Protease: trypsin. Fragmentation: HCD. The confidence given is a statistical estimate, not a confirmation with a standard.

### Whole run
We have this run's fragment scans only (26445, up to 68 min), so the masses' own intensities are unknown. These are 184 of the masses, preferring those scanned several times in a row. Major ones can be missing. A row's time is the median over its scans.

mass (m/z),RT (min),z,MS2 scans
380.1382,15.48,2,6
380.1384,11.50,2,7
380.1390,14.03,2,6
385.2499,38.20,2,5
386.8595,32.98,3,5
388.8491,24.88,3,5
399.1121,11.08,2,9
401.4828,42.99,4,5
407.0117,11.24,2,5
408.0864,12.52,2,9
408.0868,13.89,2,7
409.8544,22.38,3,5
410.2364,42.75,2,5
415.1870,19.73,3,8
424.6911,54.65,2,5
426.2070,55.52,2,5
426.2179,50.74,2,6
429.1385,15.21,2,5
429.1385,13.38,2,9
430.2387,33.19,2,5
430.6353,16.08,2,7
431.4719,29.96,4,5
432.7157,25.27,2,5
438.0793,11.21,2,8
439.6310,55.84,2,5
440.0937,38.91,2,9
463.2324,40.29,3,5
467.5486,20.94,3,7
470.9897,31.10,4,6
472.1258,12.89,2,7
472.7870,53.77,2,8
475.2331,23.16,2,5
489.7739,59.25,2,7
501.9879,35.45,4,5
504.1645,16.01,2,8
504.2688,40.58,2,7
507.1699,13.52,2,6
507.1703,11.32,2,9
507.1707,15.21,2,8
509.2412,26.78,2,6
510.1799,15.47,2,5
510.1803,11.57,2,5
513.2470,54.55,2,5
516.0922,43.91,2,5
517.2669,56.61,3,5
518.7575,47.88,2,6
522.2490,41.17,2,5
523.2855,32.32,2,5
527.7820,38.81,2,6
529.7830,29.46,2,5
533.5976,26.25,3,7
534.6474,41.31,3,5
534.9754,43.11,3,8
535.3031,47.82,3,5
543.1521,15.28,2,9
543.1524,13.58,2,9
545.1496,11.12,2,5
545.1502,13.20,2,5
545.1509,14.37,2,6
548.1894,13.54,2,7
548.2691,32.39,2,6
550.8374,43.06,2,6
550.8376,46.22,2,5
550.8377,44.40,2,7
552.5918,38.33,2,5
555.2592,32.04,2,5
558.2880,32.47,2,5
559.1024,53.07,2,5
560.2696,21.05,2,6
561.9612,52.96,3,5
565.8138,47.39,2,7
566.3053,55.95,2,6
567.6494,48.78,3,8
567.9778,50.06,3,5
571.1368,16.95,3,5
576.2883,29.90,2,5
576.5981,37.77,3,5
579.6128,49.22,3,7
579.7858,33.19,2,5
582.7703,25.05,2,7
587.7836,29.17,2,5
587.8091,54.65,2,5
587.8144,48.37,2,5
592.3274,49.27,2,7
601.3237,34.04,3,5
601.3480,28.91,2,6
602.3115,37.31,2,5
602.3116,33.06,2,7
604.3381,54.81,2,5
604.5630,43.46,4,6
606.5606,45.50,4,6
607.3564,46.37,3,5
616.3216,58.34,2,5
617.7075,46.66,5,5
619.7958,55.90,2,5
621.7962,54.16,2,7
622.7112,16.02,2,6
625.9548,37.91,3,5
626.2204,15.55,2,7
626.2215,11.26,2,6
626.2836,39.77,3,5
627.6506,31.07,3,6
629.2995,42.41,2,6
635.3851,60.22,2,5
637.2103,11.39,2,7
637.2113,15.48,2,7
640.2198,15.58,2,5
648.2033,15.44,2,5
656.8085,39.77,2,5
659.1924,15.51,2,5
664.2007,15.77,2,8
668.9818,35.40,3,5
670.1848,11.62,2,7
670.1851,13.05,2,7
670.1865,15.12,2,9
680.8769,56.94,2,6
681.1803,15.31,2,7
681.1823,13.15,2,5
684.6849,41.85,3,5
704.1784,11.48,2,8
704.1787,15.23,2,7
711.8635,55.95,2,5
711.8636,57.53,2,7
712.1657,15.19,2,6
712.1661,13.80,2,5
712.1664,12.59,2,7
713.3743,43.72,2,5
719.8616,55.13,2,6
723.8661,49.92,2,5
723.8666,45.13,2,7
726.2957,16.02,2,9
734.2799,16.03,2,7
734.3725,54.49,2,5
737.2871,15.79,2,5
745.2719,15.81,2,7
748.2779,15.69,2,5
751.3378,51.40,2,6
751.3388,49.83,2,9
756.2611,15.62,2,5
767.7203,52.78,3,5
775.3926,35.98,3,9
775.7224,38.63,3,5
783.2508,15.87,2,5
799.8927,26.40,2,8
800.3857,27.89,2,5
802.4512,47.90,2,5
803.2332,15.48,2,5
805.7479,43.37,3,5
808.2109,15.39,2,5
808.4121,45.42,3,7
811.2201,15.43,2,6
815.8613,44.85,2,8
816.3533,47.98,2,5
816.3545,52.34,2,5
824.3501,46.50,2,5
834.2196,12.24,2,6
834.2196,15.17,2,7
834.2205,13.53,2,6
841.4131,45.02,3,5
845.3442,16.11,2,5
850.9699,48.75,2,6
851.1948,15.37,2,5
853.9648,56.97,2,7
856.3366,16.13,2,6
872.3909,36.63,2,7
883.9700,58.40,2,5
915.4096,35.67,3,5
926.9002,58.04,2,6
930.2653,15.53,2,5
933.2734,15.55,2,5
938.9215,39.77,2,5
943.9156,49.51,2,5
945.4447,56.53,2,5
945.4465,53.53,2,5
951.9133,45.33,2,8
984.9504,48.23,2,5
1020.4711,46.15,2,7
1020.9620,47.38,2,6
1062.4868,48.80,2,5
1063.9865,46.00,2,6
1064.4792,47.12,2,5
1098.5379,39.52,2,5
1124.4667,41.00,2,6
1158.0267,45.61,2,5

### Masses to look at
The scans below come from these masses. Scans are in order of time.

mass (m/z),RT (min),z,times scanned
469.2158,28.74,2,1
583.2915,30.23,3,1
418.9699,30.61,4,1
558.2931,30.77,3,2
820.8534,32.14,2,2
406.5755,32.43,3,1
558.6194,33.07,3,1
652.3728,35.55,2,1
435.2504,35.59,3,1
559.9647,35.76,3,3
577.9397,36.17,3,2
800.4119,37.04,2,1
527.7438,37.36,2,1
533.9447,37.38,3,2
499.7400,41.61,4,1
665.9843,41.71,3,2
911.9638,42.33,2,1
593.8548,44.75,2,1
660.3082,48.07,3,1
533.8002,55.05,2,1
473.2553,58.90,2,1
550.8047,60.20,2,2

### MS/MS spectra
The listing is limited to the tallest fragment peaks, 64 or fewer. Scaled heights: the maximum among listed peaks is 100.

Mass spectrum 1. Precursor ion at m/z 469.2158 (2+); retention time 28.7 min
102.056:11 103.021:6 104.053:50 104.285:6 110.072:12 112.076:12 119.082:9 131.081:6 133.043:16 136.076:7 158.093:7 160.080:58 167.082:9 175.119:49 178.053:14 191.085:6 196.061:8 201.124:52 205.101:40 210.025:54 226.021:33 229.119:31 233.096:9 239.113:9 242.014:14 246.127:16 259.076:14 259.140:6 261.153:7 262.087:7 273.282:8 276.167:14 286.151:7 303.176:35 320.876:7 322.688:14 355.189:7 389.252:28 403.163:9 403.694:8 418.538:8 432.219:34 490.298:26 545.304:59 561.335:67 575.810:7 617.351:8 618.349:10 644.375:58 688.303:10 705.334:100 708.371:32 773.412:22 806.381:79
Potential peptides:
1) MTC[+57.0215]LEQR (firm)
Explained peaks:
102.06 → imm E
104.05 → imm M
133.04 → imm C(cam)
158.09 → y1-NH3
175.12 → y1
205.10 → a2
233.10 → b2
286.15 → y2-NH3
303.18 → y2
403.16 → int(C[+57.0215]LE)
403.69 → y6 2+
432.22 → y3
545.30 → y4
688.30 → y5-NH3
705.33 → y5
806.38 → y6

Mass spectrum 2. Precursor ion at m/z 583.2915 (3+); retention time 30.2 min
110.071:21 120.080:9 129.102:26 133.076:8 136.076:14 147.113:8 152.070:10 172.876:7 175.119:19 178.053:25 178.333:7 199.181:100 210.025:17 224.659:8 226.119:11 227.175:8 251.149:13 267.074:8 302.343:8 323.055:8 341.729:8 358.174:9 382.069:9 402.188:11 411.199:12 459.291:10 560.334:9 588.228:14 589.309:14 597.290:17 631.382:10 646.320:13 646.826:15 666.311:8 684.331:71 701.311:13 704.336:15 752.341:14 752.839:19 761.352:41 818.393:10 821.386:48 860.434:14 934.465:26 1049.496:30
Potential peptides:
1) LIDDNKDLHSSTYAR (firm)
Explained peaks:
110.07 → imm H
136.08 → imm Y
175.12 → y1
199.18 → a2
227.18 → b2
251.15 → int(LH)
358.17 → int(DNK)
402.19 → y7-H2O 2+
411.20 → y7 2+
589.31 → y10 2+
597.29 → y5
646.32 → y11 2+
646.83 → y11 2+ isotope
666.31 → y6-H2O
684.33 → y6
752.34 → y13-H2O 2+
752.84 → y13-NH3 2+
761.35 → y13 2+
821.39 → y7
934.47 → y8
1049.50 → y9

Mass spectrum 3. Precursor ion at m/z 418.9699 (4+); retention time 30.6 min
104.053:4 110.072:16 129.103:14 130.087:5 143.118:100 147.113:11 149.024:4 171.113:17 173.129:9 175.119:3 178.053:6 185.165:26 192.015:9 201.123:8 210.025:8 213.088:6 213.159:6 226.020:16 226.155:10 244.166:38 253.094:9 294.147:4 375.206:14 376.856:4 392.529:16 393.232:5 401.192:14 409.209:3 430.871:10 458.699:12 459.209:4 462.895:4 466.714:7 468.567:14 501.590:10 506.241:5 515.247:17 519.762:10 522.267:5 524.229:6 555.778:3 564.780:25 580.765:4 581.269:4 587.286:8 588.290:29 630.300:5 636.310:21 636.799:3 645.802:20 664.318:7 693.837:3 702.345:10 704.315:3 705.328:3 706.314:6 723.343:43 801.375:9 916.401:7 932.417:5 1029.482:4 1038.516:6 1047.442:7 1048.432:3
Potential peptides:
1) GLVLDHGTRHPDMPK (firm)
Explained peaks:
104.05 → imm M
110.07 → imm H
129.10 → y1-H2O
130.09 → y1-NH3
143.12 → a2
147.11 → y1
171.11 → b2
185.17 → int(LV-CO)
213.09 → int(PD)
213.16 → int(LV)
226.16 → y2-H2O
244.17 → y2
253.09 → int(DH)
294.15 → y5 2+
375.21 → y3
392.53 → y10 3+
430.87 → y11 3+
468.57 → y12 3+
501.59 → y13 3+
519.76 → y9 2+
587.29 → y5
588.29 → y10 2+
636.80 → y11-H2O 2+
645.80 → y11 2+
693.84 → y12-NH3 2+
702.35 → y12 2+
1038.52 → y9

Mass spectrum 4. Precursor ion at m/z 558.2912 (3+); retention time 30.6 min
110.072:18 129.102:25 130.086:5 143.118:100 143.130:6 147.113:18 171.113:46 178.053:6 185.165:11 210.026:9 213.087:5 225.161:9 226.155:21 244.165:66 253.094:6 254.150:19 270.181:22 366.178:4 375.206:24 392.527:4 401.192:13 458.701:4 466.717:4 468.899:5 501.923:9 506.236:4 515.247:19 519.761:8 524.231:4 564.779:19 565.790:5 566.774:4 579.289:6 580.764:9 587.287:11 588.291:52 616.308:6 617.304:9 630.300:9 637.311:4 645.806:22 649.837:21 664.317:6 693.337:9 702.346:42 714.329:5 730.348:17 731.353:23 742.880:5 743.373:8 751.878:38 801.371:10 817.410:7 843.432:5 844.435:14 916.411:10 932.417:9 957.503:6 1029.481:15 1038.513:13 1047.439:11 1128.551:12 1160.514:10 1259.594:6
The same neutral mass as scan 3, at another charge and at about the same time. Shared peaks include scan 3's y2, y3, y5, y9, y9 2+, y10 2+, y11 2+ and y12 2+.
Potential peptides:
1) GLVLDHGTRHPDMPK (firm)
Explained peaks:
110.07 → imm H
129.10 → y1-H2O
130.09 → y1-NH3
143.12 → a2
147.11 → y1
171.11 → b2
213.09 → int(PD)
226.16 → y2-H2O
244.17 → y2
253.09 → int(DH)
270.18 → b3
366.18 → int(LDH)
375.21 → y3
519.76 → y9 2+
579.29 → y10-H2O 2+
587.29 → y5
588.29 → y10 2+
645.81 → y11 2+
649.84 → b12 2+
693.34 → y12-H2O 2+
702.35 → y12 2+
742.88 → y13-H2O 2+
743.37 → y13-NH3 2+
751.88 → y13 2+
1038.51 → y9

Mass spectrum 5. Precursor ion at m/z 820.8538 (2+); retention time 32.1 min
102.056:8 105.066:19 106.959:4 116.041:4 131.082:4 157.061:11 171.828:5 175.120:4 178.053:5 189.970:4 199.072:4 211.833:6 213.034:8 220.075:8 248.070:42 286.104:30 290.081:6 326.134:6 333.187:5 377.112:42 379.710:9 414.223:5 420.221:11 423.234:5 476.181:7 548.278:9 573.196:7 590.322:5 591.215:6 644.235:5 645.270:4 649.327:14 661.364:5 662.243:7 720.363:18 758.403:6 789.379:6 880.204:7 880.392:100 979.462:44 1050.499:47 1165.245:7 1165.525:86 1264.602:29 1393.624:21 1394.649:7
Potential peptides:
1) SC[+57.0215]EVDAVC[+57.0215]ATQSGTR (firm)
Explained peaks:
102.06 → imm E
175.12 → y1
220.08 → a2
248.07 → b2
290.08 → int(C[+57.0215]E)
333.19 → y3
377.11 → b3
420.22 → y4
476.18 → b4
548.28 → y5
573.20 → b5-H2O
644.24 → b6-H2O
649.33 → y6
662.24 → b6
720.36 → y7
880.39 → y8
979.46 → y9
1050.50 → y10
1165.53 → y11
1264.60 → y12

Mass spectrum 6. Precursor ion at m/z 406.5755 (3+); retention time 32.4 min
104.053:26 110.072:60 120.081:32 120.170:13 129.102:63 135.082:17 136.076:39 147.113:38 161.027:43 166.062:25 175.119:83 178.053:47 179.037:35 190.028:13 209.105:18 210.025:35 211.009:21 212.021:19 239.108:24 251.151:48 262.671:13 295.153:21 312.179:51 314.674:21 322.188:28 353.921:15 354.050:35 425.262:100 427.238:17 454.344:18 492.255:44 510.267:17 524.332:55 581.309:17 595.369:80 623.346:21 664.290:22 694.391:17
Potential peptides:
1) IHASTLAVLHR (firm)
Explained peaks:
110.07 → imm H
175.12 → y1
209.11 → int(HA)
251.15 → b2
262.67 → y4 2+
295.15 → y2-NH3
312.18 → y2
322.19 → b3
425.26 → y3
492.26 → b5-H2O
510.27 → b5
524.33 → y4
595.37 → y5
623.35 → b6
694.39 → b7

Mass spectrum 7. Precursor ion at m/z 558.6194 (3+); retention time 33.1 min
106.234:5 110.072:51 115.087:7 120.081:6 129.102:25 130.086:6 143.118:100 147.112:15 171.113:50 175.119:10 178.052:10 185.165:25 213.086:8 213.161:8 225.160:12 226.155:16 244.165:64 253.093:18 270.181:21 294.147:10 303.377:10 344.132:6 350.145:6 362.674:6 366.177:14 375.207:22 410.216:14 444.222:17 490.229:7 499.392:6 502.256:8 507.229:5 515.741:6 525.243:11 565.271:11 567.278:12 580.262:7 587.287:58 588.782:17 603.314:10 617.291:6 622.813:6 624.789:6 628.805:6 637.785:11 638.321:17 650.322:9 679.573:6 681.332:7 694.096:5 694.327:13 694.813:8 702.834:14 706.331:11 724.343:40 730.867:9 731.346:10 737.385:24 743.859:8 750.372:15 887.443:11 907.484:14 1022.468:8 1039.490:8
Relative to scan 4, the neutral mass is about 0.98 Da heavier. The peaks in common include scan 4's b2, b3, y1, y2, y3 and y5. Shifted by that mass, divided by the ion's charge: that scan's b12 2+ to 650.32, y9 to 1039.49, y10 2+ to 588.78, y12 2+ to 702.83.
Potential peptides:
1) GLVLDHGTR[+0.9840]HPDMPK (good)
Explained peaks:
110.07 → imm H
129.10 → y1-H2O
130.09 → y1-NH3
143.12 → a2
147.11 → y1
171.11 → b2
185.17 → int(LV-CO)
213.09 → int(PD)
213.16 → int(LV)
226.16 → y2-H2O
244.17 → y2
253.09 → int(DH)
270.18 → b3
294.15 → y5 2+
350.15 → int(HPD)
362.67 → y6 2+
366.18 → int(LDH)
375.21 → y3
490.23 → y4
507.23 → int(R[+0.9840]HPD)
580.26 → y10-NH3 2+
587.29 → y5
588.78 → y10 2+
637.79 → y11-NH3 2+
650.32 → b12 2+
694.33 → y12-NH3 2+
702.83 → y12 2+
706.33 → y6-H2O
724.34 → y6
743.86 → y13-NH3 2+
1022.47 → y9-NH3
1039.49 → y9

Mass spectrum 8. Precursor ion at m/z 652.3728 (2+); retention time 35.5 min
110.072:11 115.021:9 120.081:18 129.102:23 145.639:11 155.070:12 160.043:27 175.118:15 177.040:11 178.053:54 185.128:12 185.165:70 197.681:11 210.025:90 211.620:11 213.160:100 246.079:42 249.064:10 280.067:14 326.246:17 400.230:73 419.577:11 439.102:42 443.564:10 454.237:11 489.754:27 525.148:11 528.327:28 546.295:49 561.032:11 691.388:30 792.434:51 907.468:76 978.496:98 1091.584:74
Potential peptides:
1) LVIADTYKPAGR (firm)
Explained peaks:
175.12 → y1
185.13 → int(IA)
185.17 → a2
213.16 → b2
326.25 → b3
400.23 → y4
454.24 → y8 2+
489.75 → y9 2+
528.33 → y5
546.30 → y10 2+
691.39 → y6
792.43 → y7
907.47 → y8
978.50 → y9
1091.58 → y10

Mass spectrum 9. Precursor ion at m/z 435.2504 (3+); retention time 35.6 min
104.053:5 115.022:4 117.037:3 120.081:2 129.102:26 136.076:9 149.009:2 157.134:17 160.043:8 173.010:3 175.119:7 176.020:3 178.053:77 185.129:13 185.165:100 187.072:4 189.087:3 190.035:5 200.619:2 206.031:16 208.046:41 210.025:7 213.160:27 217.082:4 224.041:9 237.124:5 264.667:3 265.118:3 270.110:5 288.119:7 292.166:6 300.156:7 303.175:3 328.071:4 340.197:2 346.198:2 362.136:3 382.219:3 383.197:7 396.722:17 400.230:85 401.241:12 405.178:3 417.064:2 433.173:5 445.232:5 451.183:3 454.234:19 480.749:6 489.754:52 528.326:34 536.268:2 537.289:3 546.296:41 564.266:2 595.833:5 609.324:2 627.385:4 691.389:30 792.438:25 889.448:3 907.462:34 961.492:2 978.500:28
Same neutral mass as scan 8, at another charge and at about the same time. Shared peaks include that scan's y5, y6, y7, y8, y8 2+, y9, y9 2+ and y10 2+.
Potential peptides:
1) LVIADTYKPAGR (firm)
Explained peaks:
136.08 → imm Y
157.13 → int(IA-CO)
175.12 → y1
185.13 → int(IA)
185.17 → a2
187.07 → int(AD)
189.09 → int(DT-CO)
200.62 → y4 2+
213.16 → b2
217.08 → int(DT)
237.12 → int(TY-CO)
264.67 → y5 2+
265.12 → int(TY)
270.11 → int(ADT-H2O)
288.12 → int(ADT)
292.17 → int(YK)
300.16 → int(IAD)
303.18 → y3
346.20 → y6 2+
382.22 → y4-H2O
396.72 → y7 2+
400.23 → y4
445.23 → y8-H2O 2+
451.18 → int(ADTY)
454.23 → y8 2+
480.75 → y9-H2O 2+
489.75 → y9 2+
528.33 → y5
537.29 → y10-H2O 2+
546.30 → y10 2+
595.83 → y11 2+
691.39 → y6
792.44 → y7
889.45 → y8-H2O
907.46 → y8
978.50 → y9

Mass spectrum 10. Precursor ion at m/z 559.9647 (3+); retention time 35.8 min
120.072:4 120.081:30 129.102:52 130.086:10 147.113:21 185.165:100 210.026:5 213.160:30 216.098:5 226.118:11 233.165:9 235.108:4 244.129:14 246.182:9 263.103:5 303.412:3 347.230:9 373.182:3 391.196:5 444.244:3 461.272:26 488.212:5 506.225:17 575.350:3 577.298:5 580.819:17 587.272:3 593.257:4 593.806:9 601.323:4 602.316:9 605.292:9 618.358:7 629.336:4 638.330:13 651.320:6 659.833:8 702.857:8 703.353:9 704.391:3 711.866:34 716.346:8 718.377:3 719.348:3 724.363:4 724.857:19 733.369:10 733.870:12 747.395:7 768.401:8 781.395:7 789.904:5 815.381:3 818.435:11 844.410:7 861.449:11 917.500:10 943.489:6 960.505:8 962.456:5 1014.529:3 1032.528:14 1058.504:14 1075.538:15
Potential peptides:
1) VLFDKDVNER[+0.9840]NTVK (fair)
2) VLFDKDVNERN[+0.9840]TVK (speculative)
The peaks do not settle the modification site.
Explained peaks for the first candidate:
120.08 → imm F
129.10 → y1-H2O
130.09 → y1-NH3
147.11 → y1
185.17 → a2
213.16 → b2
216.10 → int(NT)
235.11 → int(FD-CO)
244.13 → int(DK)
246.18 → y2
263.10 → int(FD)
347.23 → y3
373.18 → int(R[+0.9840]NT)
391.20 → int(FDK)
444.24 → y4-NH3
461.27 → y4
506.23 → int(FDKD)
593.81 → y10-NH3 2+
602.32 → y10 2+
618.36 → y5
651.32 → y11-NH3 2+
659.83 → y11 2+
718.38 → b6
724.36 → y12-H2O 2+
724.86 → y12-NH3 2+
733.37 → y12 2+
733.87 → y12 2+ isotope
747.40 → y6
781.40 → y13-NH3 2+
789.90 → y13 2+
844.41 → y7-NH3
861.45 → y7
943.49 → y8-NH3
960.51 → y8
1058.50 → y9-NH3
1075.54 → y9

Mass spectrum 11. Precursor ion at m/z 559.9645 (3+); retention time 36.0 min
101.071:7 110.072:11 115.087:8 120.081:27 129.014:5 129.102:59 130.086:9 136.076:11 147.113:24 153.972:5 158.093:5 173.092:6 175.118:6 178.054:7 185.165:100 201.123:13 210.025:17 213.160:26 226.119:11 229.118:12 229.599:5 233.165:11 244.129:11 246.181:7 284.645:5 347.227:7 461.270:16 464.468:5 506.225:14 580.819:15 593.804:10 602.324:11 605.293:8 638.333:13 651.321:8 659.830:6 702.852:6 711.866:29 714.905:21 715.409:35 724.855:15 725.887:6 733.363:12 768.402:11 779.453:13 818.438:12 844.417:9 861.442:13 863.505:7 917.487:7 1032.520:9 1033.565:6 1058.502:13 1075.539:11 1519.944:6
Potential peptides:
1) VLFDKDVNER[+0.9840]NTVK (fair)
2) VLFDKDVNERN[+0.9840]TVK (speculative)
The peaks do not settle the modification site.
Explained peaks for the first candidate:
120.08 → imm F
129.10 → y1-H2O
130.09 → y1-NH3
147.11 → y1
185.17 → a2
201.12 → int(TV)
213.16 → b2
244.13 → int(DK)
246.18 → y2
347.23 → y3
461.27 → y4
506.23 → int(FDKD)
593.80 → y10-NH3 2+
602.32 → y10 2+
651.32 → y11-NH3 2+
659.83 → y11 2+
724.86 → y12-NH3 2+
733.36 → y12 2+
844.42 → y7-NH3
861.44 → y7
1058.50 → y9-NH3
1075.54 → y9

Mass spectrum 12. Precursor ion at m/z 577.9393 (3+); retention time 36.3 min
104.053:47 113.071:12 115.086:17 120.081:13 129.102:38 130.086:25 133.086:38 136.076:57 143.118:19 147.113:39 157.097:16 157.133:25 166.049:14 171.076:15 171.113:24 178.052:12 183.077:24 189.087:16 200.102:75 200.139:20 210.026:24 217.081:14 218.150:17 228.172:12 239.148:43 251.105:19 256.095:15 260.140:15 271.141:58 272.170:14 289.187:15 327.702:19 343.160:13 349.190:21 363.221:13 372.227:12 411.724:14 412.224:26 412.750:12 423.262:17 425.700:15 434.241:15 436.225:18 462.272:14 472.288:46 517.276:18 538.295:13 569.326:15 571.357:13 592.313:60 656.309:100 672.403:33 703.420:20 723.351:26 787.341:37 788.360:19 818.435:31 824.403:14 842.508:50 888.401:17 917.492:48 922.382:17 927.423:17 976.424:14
Potential peptides:
1) AQALRDTSTMGYM[+15.9949]AAK via the M+1 peak (good)
Explained peaks:
104.05 → imm M
129.10 → y1-H2O
130.09 → y1-NH3
136.08 → imm Y
147.11 → y1
183.08 → b2-NH3
200.10 → b2
200.14 → y2-H2O
218.15 → y2
271.14 → b3
289.19 → y3
372.23 → y4-CH4SO
436.23 → y4
592.31 → y6-CH4SO
656.31 → y6
723.35 → y7-CH4SO
787.34 → y7
888.40 → y8

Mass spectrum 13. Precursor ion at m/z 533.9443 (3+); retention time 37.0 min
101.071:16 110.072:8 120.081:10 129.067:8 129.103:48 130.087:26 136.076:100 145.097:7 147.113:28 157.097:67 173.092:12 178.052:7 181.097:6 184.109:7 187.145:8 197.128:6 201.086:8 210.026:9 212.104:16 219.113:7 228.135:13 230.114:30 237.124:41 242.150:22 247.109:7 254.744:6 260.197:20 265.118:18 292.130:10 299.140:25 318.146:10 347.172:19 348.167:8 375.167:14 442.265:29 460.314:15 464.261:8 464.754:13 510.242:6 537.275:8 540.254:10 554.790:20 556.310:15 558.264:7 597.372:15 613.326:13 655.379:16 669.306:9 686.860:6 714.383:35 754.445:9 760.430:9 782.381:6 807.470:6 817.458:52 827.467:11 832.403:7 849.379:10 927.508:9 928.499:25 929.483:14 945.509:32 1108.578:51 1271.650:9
Potential peptides:
1) VGATYYQGYHTVLK (firm)
Explained peaks:
101.07 → imm Q
110.07 → imm H
129.07 → int(GA)
129.10 → a2
130.09 → y1-NH3
136.08 → imm Y
145.10 → int(AT-CO)
147.11 → y1
157.10 → b2
173.09 → int(AT)
212.10 → int(GAT-H2O)
228.14 → b3
230.11 → int(GAT)
237.12 → int(TY-CO)
247.11 → int(TY-H2O)
260.20 → y2
265.12 → int(TY)
292.13 → int(YQ)
460.31 → y4
464.26 → y8-H2O 2+
464.75 → y8-NH3 2+
554.79 → y9 2+
597.37 → y5
760.43 → y6
817.46 → y7
927.51 → y8-H2O
928.50 → y8-NH3
945.51 → y8
1108.58 → y9
1271.65 → y10

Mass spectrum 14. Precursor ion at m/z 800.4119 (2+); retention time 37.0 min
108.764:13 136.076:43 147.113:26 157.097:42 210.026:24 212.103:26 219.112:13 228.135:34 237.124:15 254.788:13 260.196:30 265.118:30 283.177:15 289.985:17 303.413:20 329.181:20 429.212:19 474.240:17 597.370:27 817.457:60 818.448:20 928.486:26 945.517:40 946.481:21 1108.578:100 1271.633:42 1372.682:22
The same neutral mass as scan 13, at another charge and at about the same time. Recurring here: that scan's b3, y1, y2, y5, y7, y8, y9 and y10.
Potential peptides:
1) VGATYYQGYHTVLK (firm)
Explained peaks:
136.08 → imm Y
147.11 → y1
157.10 → b2
228.14 → b3
237.12 → int(TY-CO)
260.20 → y2
265.12 → int(TY)
329.18 → b4
474.24 → b5-H2O
597.37 → y5
817.46 → y7
928.49 → y8-NH3
945.52 → y8
1108.58 → y9
1271.63 → y10
1372.68 → y11

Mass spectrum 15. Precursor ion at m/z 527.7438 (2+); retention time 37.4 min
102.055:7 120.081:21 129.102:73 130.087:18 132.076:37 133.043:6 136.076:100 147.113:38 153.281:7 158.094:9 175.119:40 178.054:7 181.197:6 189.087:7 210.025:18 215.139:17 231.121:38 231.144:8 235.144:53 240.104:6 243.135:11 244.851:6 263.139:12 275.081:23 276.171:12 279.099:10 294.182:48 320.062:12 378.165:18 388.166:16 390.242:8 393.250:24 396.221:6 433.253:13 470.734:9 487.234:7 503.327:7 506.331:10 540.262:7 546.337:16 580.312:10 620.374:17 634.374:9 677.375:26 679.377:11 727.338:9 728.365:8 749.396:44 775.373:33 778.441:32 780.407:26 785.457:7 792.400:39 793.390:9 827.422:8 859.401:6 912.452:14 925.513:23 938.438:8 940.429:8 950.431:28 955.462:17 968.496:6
Potential peptides:
1) NC[+57.0215]C[+57.0215]NLVFK (firm)
Explained peaks:
120.08 → imm F
129.10 → y1-H2O
130.09 → y1-NH3
133.04 → imm C(cam)
147.11 → y1
275.08 → b2
276.17 → y2-H2O
294.18 → y2
393.25 → y3
506.33 → y4
620.37 → y5
780.41 → y6
940.43 → y7

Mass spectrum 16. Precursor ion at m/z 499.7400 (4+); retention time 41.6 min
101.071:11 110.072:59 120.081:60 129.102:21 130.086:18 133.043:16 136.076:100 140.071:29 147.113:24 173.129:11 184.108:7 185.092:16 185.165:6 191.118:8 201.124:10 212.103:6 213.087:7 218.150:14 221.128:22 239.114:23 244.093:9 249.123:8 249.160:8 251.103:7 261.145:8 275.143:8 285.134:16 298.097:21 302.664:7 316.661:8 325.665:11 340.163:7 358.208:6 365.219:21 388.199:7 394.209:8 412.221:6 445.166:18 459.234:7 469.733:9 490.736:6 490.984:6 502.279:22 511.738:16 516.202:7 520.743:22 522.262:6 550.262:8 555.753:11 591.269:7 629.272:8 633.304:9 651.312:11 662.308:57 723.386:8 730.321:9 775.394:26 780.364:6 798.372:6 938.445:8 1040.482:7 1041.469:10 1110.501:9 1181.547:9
Potential peptides:
1) QTVTHTFAGDYLC[+57.0215]HFAK (firm)
Explained peaks:
101.07 → a1
110.07 → imm H
120.08 → imm F
129.10 → y1-H2O
130.09 → y1-NH3
133.04 → imm C(cam)
136.08 → imm Y
147.11 → y1
201.12 → y2-NH3
212.10 → b2-H2O
213.09 → b2-NH3
218.15 → y2
221.13 → int(TF-CO)
239.11 → int(TH)
244.09 → int(AGD)
249.12 → int(TF)
275.14 → b5-H2O 2+
285.13 → int(HF)
298.10 → int(C[+57.0215]H)
325.67 → b6-H2O 2+
340.16 → int(THT)
365.22 → y3
388.20 → y6 2+
412.22 → b4-H2O
445.17 → int(C[+57.0215]HF)
469.73 → y7 2+
502.28 → y4
516.20 → int(C[+57.0215]HFA)
520.74 → b10-H2O 2+
550.26 → b5-NH3
555.75 → y9 2+
591.27 → y10 2+
651.31 → b6-NH3
662.31 → y5
775.39 → y6
798.37 → b7-NH3
938.45 → y7
1040.48 → b10-H2O
1041.47 → b10-NH3
1110.50 → y9
1181.55 → y10

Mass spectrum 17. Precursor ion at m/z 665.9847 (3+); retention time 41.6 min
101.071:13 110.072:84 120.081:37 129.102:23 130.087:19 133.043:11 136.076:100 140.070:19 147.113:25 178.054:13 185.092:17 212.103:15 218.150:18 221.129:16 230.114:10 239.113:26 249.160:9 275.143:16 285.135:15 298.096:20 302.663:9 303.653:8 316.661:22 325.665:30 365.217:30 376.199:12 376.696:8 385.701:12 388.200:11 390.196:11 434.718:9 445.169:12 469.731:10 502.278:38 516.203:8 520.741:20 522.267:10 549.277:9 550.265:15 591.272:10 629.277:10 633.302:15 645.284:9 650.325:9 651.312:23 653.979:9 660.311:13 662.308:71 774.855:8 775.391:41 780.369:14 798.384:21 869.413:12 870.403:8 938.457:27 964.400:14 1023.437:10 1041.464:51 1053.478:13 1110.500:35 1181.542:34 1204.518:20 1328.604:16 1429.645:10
Same neutral mass as scan 16, in a different charge state and at about the same time. Recurring here: scan 16's y5, y6, y6 2+, y7, y7 2+, y9, y10 and y10 2+.
Potential peptides:
1) QTVTHTFAGDYLC[+57.0215]HFAK (firm)
Explained peaks:
101.07 → a1
110.07 → imm H
120.08 → imm F
129.10 → y1-H2O
130.09 → y1-NH3
133.04 → imm C(cam)
136.08 → imm Y
147.11 → y1
212.10 → b2-H2O
218.15 → y2
230.11 → b2
239.11 → int(TH)
275.14 → b5-H2O 2+
285.14 → int(HF)
298.10 → int(C[+57.0215]H)
325.67 → b6-H2O 2+
365.22 → y3
388.20 → y6 2+
434.72 → b8-H2O 2+
469.73 → y7 2+
502.28 → y4
516.20 → int(C[+57.0215]HFA)
520.74 → b10-H2O 2+
549.28 → b5-H2O
550.27 → b5-NH3
591.27 → y10 2+
645.28 → y5-NH3
650.33 → b6-H2O
651.31 → b6-NH3
660.31 → precursor-NH3 3+
662.31 → y5
774.86 → y13-H2O 2+
775.39 → y6
798.38 → b7-NH3
869.41 → b8-NH3
938.46 → y7
1041.46 → b10-NH3
1053.48 → y8
1110.50 → y9
1181.54 → y10
1204.52 → b11-NH3
1328.60 → y11
1429.65 → y12

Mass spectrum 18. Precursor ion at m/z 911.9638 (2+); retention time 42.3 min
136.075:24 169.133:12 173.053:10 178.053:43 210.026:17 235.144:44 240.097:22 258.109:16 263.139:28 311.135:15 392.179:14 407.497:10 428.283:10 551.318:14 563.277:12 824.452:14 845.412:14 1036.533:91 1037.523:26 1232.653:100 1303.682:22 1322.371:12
Potential peptides:
1) YVEQAPVPDTATYIQK (good)
Explained peaks:
136.08 → imm Y
235.14 → a2
240.10 → int(EQ-H2O)
258.11 → int(EQ)
263.14 → b2
392.18 → b3
551.32 → y4
824.45 → y7
1036.53 → y9
1232.65 → y11
1303.68 → y12

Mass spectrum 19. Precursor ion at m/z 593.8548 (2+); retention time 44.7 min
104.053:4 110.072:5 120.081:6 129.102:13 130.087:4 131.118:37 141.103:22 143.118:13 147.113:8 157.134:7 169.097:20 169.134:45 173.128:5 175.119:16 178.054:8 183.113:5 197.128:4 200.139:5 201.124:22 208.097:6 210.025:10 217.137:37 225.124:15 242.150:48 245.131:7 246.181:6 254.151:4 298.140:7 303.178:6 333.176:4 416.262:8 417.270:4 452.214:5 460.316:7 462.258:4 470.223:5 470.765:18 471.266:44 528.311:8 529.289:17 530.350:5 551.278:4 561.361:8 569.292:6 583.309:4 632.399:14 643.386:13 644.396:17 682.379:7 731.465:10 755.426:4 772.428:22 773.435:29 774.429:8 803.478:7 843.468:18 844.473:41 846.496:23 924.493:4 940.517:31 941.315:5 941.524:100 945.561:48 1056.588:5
Potential peptides:
1) LQVDVATTIVK (firm)
Explained peaks:
129.10 → y1-H2O
130.09 → y1-NH3
147.11 → y1
225.12 → b2-NH3
242.15 → b2
246.18 → y2
460.32 → y4
528.31 → y10-H2O 2+
561.36 → y5
632.40 → y6
731.47 → y7
846.50 → y8
941.52 → b9
945.56 → y9
1056.59 → y10-NH3
Likely interfering peptide: IMPAENLLQR (2+, m/z 592.83): y1 175.12, b2 245.13, y2 303.18, y3 416.26, y5 643.39, y6 772.43, y7 843.47, y8 940.52

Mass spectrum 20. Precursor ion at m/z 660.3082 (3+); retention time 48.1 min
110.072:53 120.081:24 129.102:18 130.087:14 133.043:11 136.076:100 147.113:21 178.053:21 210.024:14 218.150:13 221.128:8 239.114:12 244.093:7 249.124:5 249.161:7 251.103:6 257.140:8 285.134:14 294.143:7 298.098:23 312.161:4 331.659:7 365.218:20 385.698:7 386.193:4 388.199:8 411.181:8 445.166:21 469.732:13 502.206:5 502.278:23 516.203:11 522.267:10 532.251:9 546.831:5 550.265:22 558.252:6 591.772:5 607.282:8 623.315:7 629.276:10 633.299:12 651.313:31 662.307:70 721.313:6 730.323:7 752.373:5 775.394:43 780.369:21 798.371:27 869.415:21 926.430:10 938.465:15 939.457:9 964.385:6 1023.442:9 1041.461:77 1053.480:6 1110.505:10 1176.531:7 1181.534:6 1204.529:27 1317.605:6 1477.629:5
Relative to scan 16, the neutral mass is about 17.03 Da lighter. Recurring here: scan 16's y4, y5, y6, y6 2+, y7, y7 2+, y9 and y10.
Potential peptides:
1) [-17.0265]-QTVTHTFAGDYLC[+57.0215]HFAK (firm)
Explained peaks:
110.07 → imm H
120.08 → imm F
129.10 → y1-H2O
130.09 → y1-NH3
133.04 → imm C(cam)
136.08 → imm Y
147.11 → y1
218.15 → y2
221.13 → int(TF-CO)
239.11 → int(TH)
244.09 → int(AGD)
249.12 → int(TF)
257.14 → int(HF-CO)
285.13 → int(HF)
294.14 → b3-H2O
298.10 → int(C[+57.0215]H)
312.16 → b3
331.66 → y5 2+
365.22 → y3
388.20 → y6 2+
411.18 → int(LC[+57.0215]H)
445.17 → int(C[+57.0215]HF)
469.73 → y7 2+
502.28 → y4
516.20 → int(C[+57.0215]HFA)
522.27 → a5
532.25 → b5-H2O
550.27 → b5
558.25 → int(LC[+57.0215]HF)
623.32 → a6
633.30 → b6-H2O
651.31 → b6
662.31 → y5
730.32 → b13-H2O 2+
775.39 → y6
780.37 → b7-H2O
798.37 → b7
869.42 → b8
926.43 → b9
938.47 → y7
1023.44 → b10-H2O
1041.46 → b10
1053.48 → y8
1110.51 → y9
1176.53 → a11
1181.53 → y10
1204.53 → b11
1317.61 → b12
1477.63 → b13

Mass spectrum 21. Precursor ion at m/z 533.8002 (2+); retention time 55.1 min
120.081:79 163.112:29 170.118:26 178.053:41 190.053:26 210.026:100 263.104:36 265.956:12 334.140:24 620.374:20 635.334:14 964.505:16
Potential peptides:
1) FDAIAFALAK (good)
Explained peaks:
120.08 → imm F
263.10 → b2
334.14 → b3
620.37 → y6

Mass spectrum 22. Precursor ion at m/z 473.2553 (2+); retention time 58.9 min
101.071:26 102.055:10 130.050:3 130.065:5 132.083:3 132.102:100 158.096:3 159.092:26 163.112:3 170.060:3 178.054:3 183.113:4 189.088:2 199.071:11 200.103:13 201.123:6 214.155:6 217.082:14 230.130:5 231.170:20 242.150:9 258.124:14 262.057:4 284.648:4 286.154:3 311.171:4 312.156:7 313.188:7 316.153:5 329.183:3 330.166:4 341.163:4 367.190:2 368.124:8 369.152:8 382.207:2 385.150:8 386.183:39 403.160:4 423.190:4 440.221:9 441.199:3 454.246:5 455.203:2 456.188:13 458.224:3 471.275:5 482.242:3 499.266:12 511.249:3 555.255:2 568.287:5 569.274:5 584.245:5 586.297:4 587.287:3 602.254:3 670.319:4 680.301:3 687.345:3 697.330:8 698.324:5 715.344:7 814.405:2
Potential peptides:
1) WAQLSEVL (firm)
Explained peaks:
101.07 → imm Q
102.06 → imm E
132.10 → y1
159.09 → imm W
183.11 → int(LS-H2O)
189.09 → int(SE-CO)
199.07 → int(SE-H2O)
200.10 → int(AQ)
201.12 → int(LS)
214.16 → int(QL-CO)
217.08 → int(SE)
230.13 → a2
231.17 → y2
242.15 → int(QL)
258.12 → b2
311.17 → int(QLS-H2O)
312.16 → int(LSE-H2O)
313.19 → int(AQL)
329.18 → int(QLS)
330.17 → int(LSE)
369.15 → b3-NH3
386.18 → b3
458.22 → int(QLSE)
471.28 → a4
482.24 → b4-NH3
499.27 → b4
568.29 → b5-H2O
569.27 → b5-NH3
586.30 → b5
687.35 → a6
697.33 → b6-H2O
715.34 → b6
814.41 → b7

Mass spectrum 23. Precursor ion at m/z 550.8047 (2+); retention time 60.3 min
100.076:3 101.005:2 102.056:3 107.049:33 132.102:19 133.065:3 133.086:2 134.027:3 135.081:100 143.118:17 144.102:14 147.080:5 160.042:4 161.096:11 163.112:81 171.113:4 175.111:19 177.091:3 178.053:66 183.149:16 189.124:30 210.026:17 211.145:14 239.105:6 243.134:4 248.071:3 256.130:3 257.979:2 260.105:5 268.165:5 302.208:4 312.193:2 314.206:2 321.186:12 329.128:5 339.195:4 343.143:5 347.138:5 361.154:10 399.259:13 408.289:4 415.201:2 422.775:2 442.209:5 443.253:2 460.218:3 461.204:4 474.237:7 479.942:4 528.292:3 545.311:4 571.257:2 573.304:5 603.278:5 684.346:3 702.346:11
Potential peptides:
1) VC[+57.0215]SLLEPLGL (firm)
Explained peaks:
102.06 → imm E
132.10 → y1
171.11 → y2-H2O
189.12 → y2
260.11 → b2
302.21 → y3
329.13 → b3-H2O
347.14 → b3
399.26 → y4
442.21 → b4-H2O
460.22 → b4
545.31 → a5
573.30 → b5
684.35 → b6-H2O
702.35 → b6

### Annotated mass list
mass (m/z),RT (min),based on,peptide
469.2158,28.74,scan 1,MTC[+57.0215]LEQR
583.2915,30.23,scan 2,LIDDNKDLHSSTYAR
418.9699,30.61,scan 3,GLVLDHGTRHPDMPK
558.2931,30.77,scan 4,GLVLDHGTRHPDMPK
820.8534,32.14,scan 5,SC[+57.0215]EVDAVC[+57.0215]ATQSGTR
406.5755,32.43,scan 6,IHASTLAVLHR
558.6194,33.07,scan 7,GLVLDHGTR[+0.9840]HPDMPK
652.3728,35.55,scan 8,LVIADTYKPAGR
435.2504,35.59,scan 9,LVIADTYKPAGR
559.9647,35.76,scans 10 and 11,VLFDKDVNER[+0.9840]NTVK (site uncertain)
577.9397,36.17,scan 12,AQALRDTSTMGYM[+15.9949]AAK via the M+1 peak
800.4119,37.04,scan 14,VGATYYQGYHTVLK
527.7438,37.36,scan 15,NC[+57.0215]C[+57.0215]NLVFK
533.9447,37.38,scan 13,VGATYYQGYHTVLK
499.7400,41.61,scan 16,QTVTHTFAGDYLC[+57.0215]HFAK
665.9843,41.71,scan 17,QTVTHTFAGDYLC[+57.0215]HFAK
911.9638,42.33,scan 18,YVEQAPVPDTATYIQK
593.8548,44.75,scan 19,LQVDVATTIVK
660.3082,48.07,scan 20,[-17.0265]-QTVTHTFAGDYLC[+57.0215]HFAK
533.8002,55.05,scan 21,FDAIAFALAK
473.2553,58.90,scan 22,WAQLSEVL
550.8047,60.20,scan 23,VC[+57.0215]SLLEPLGL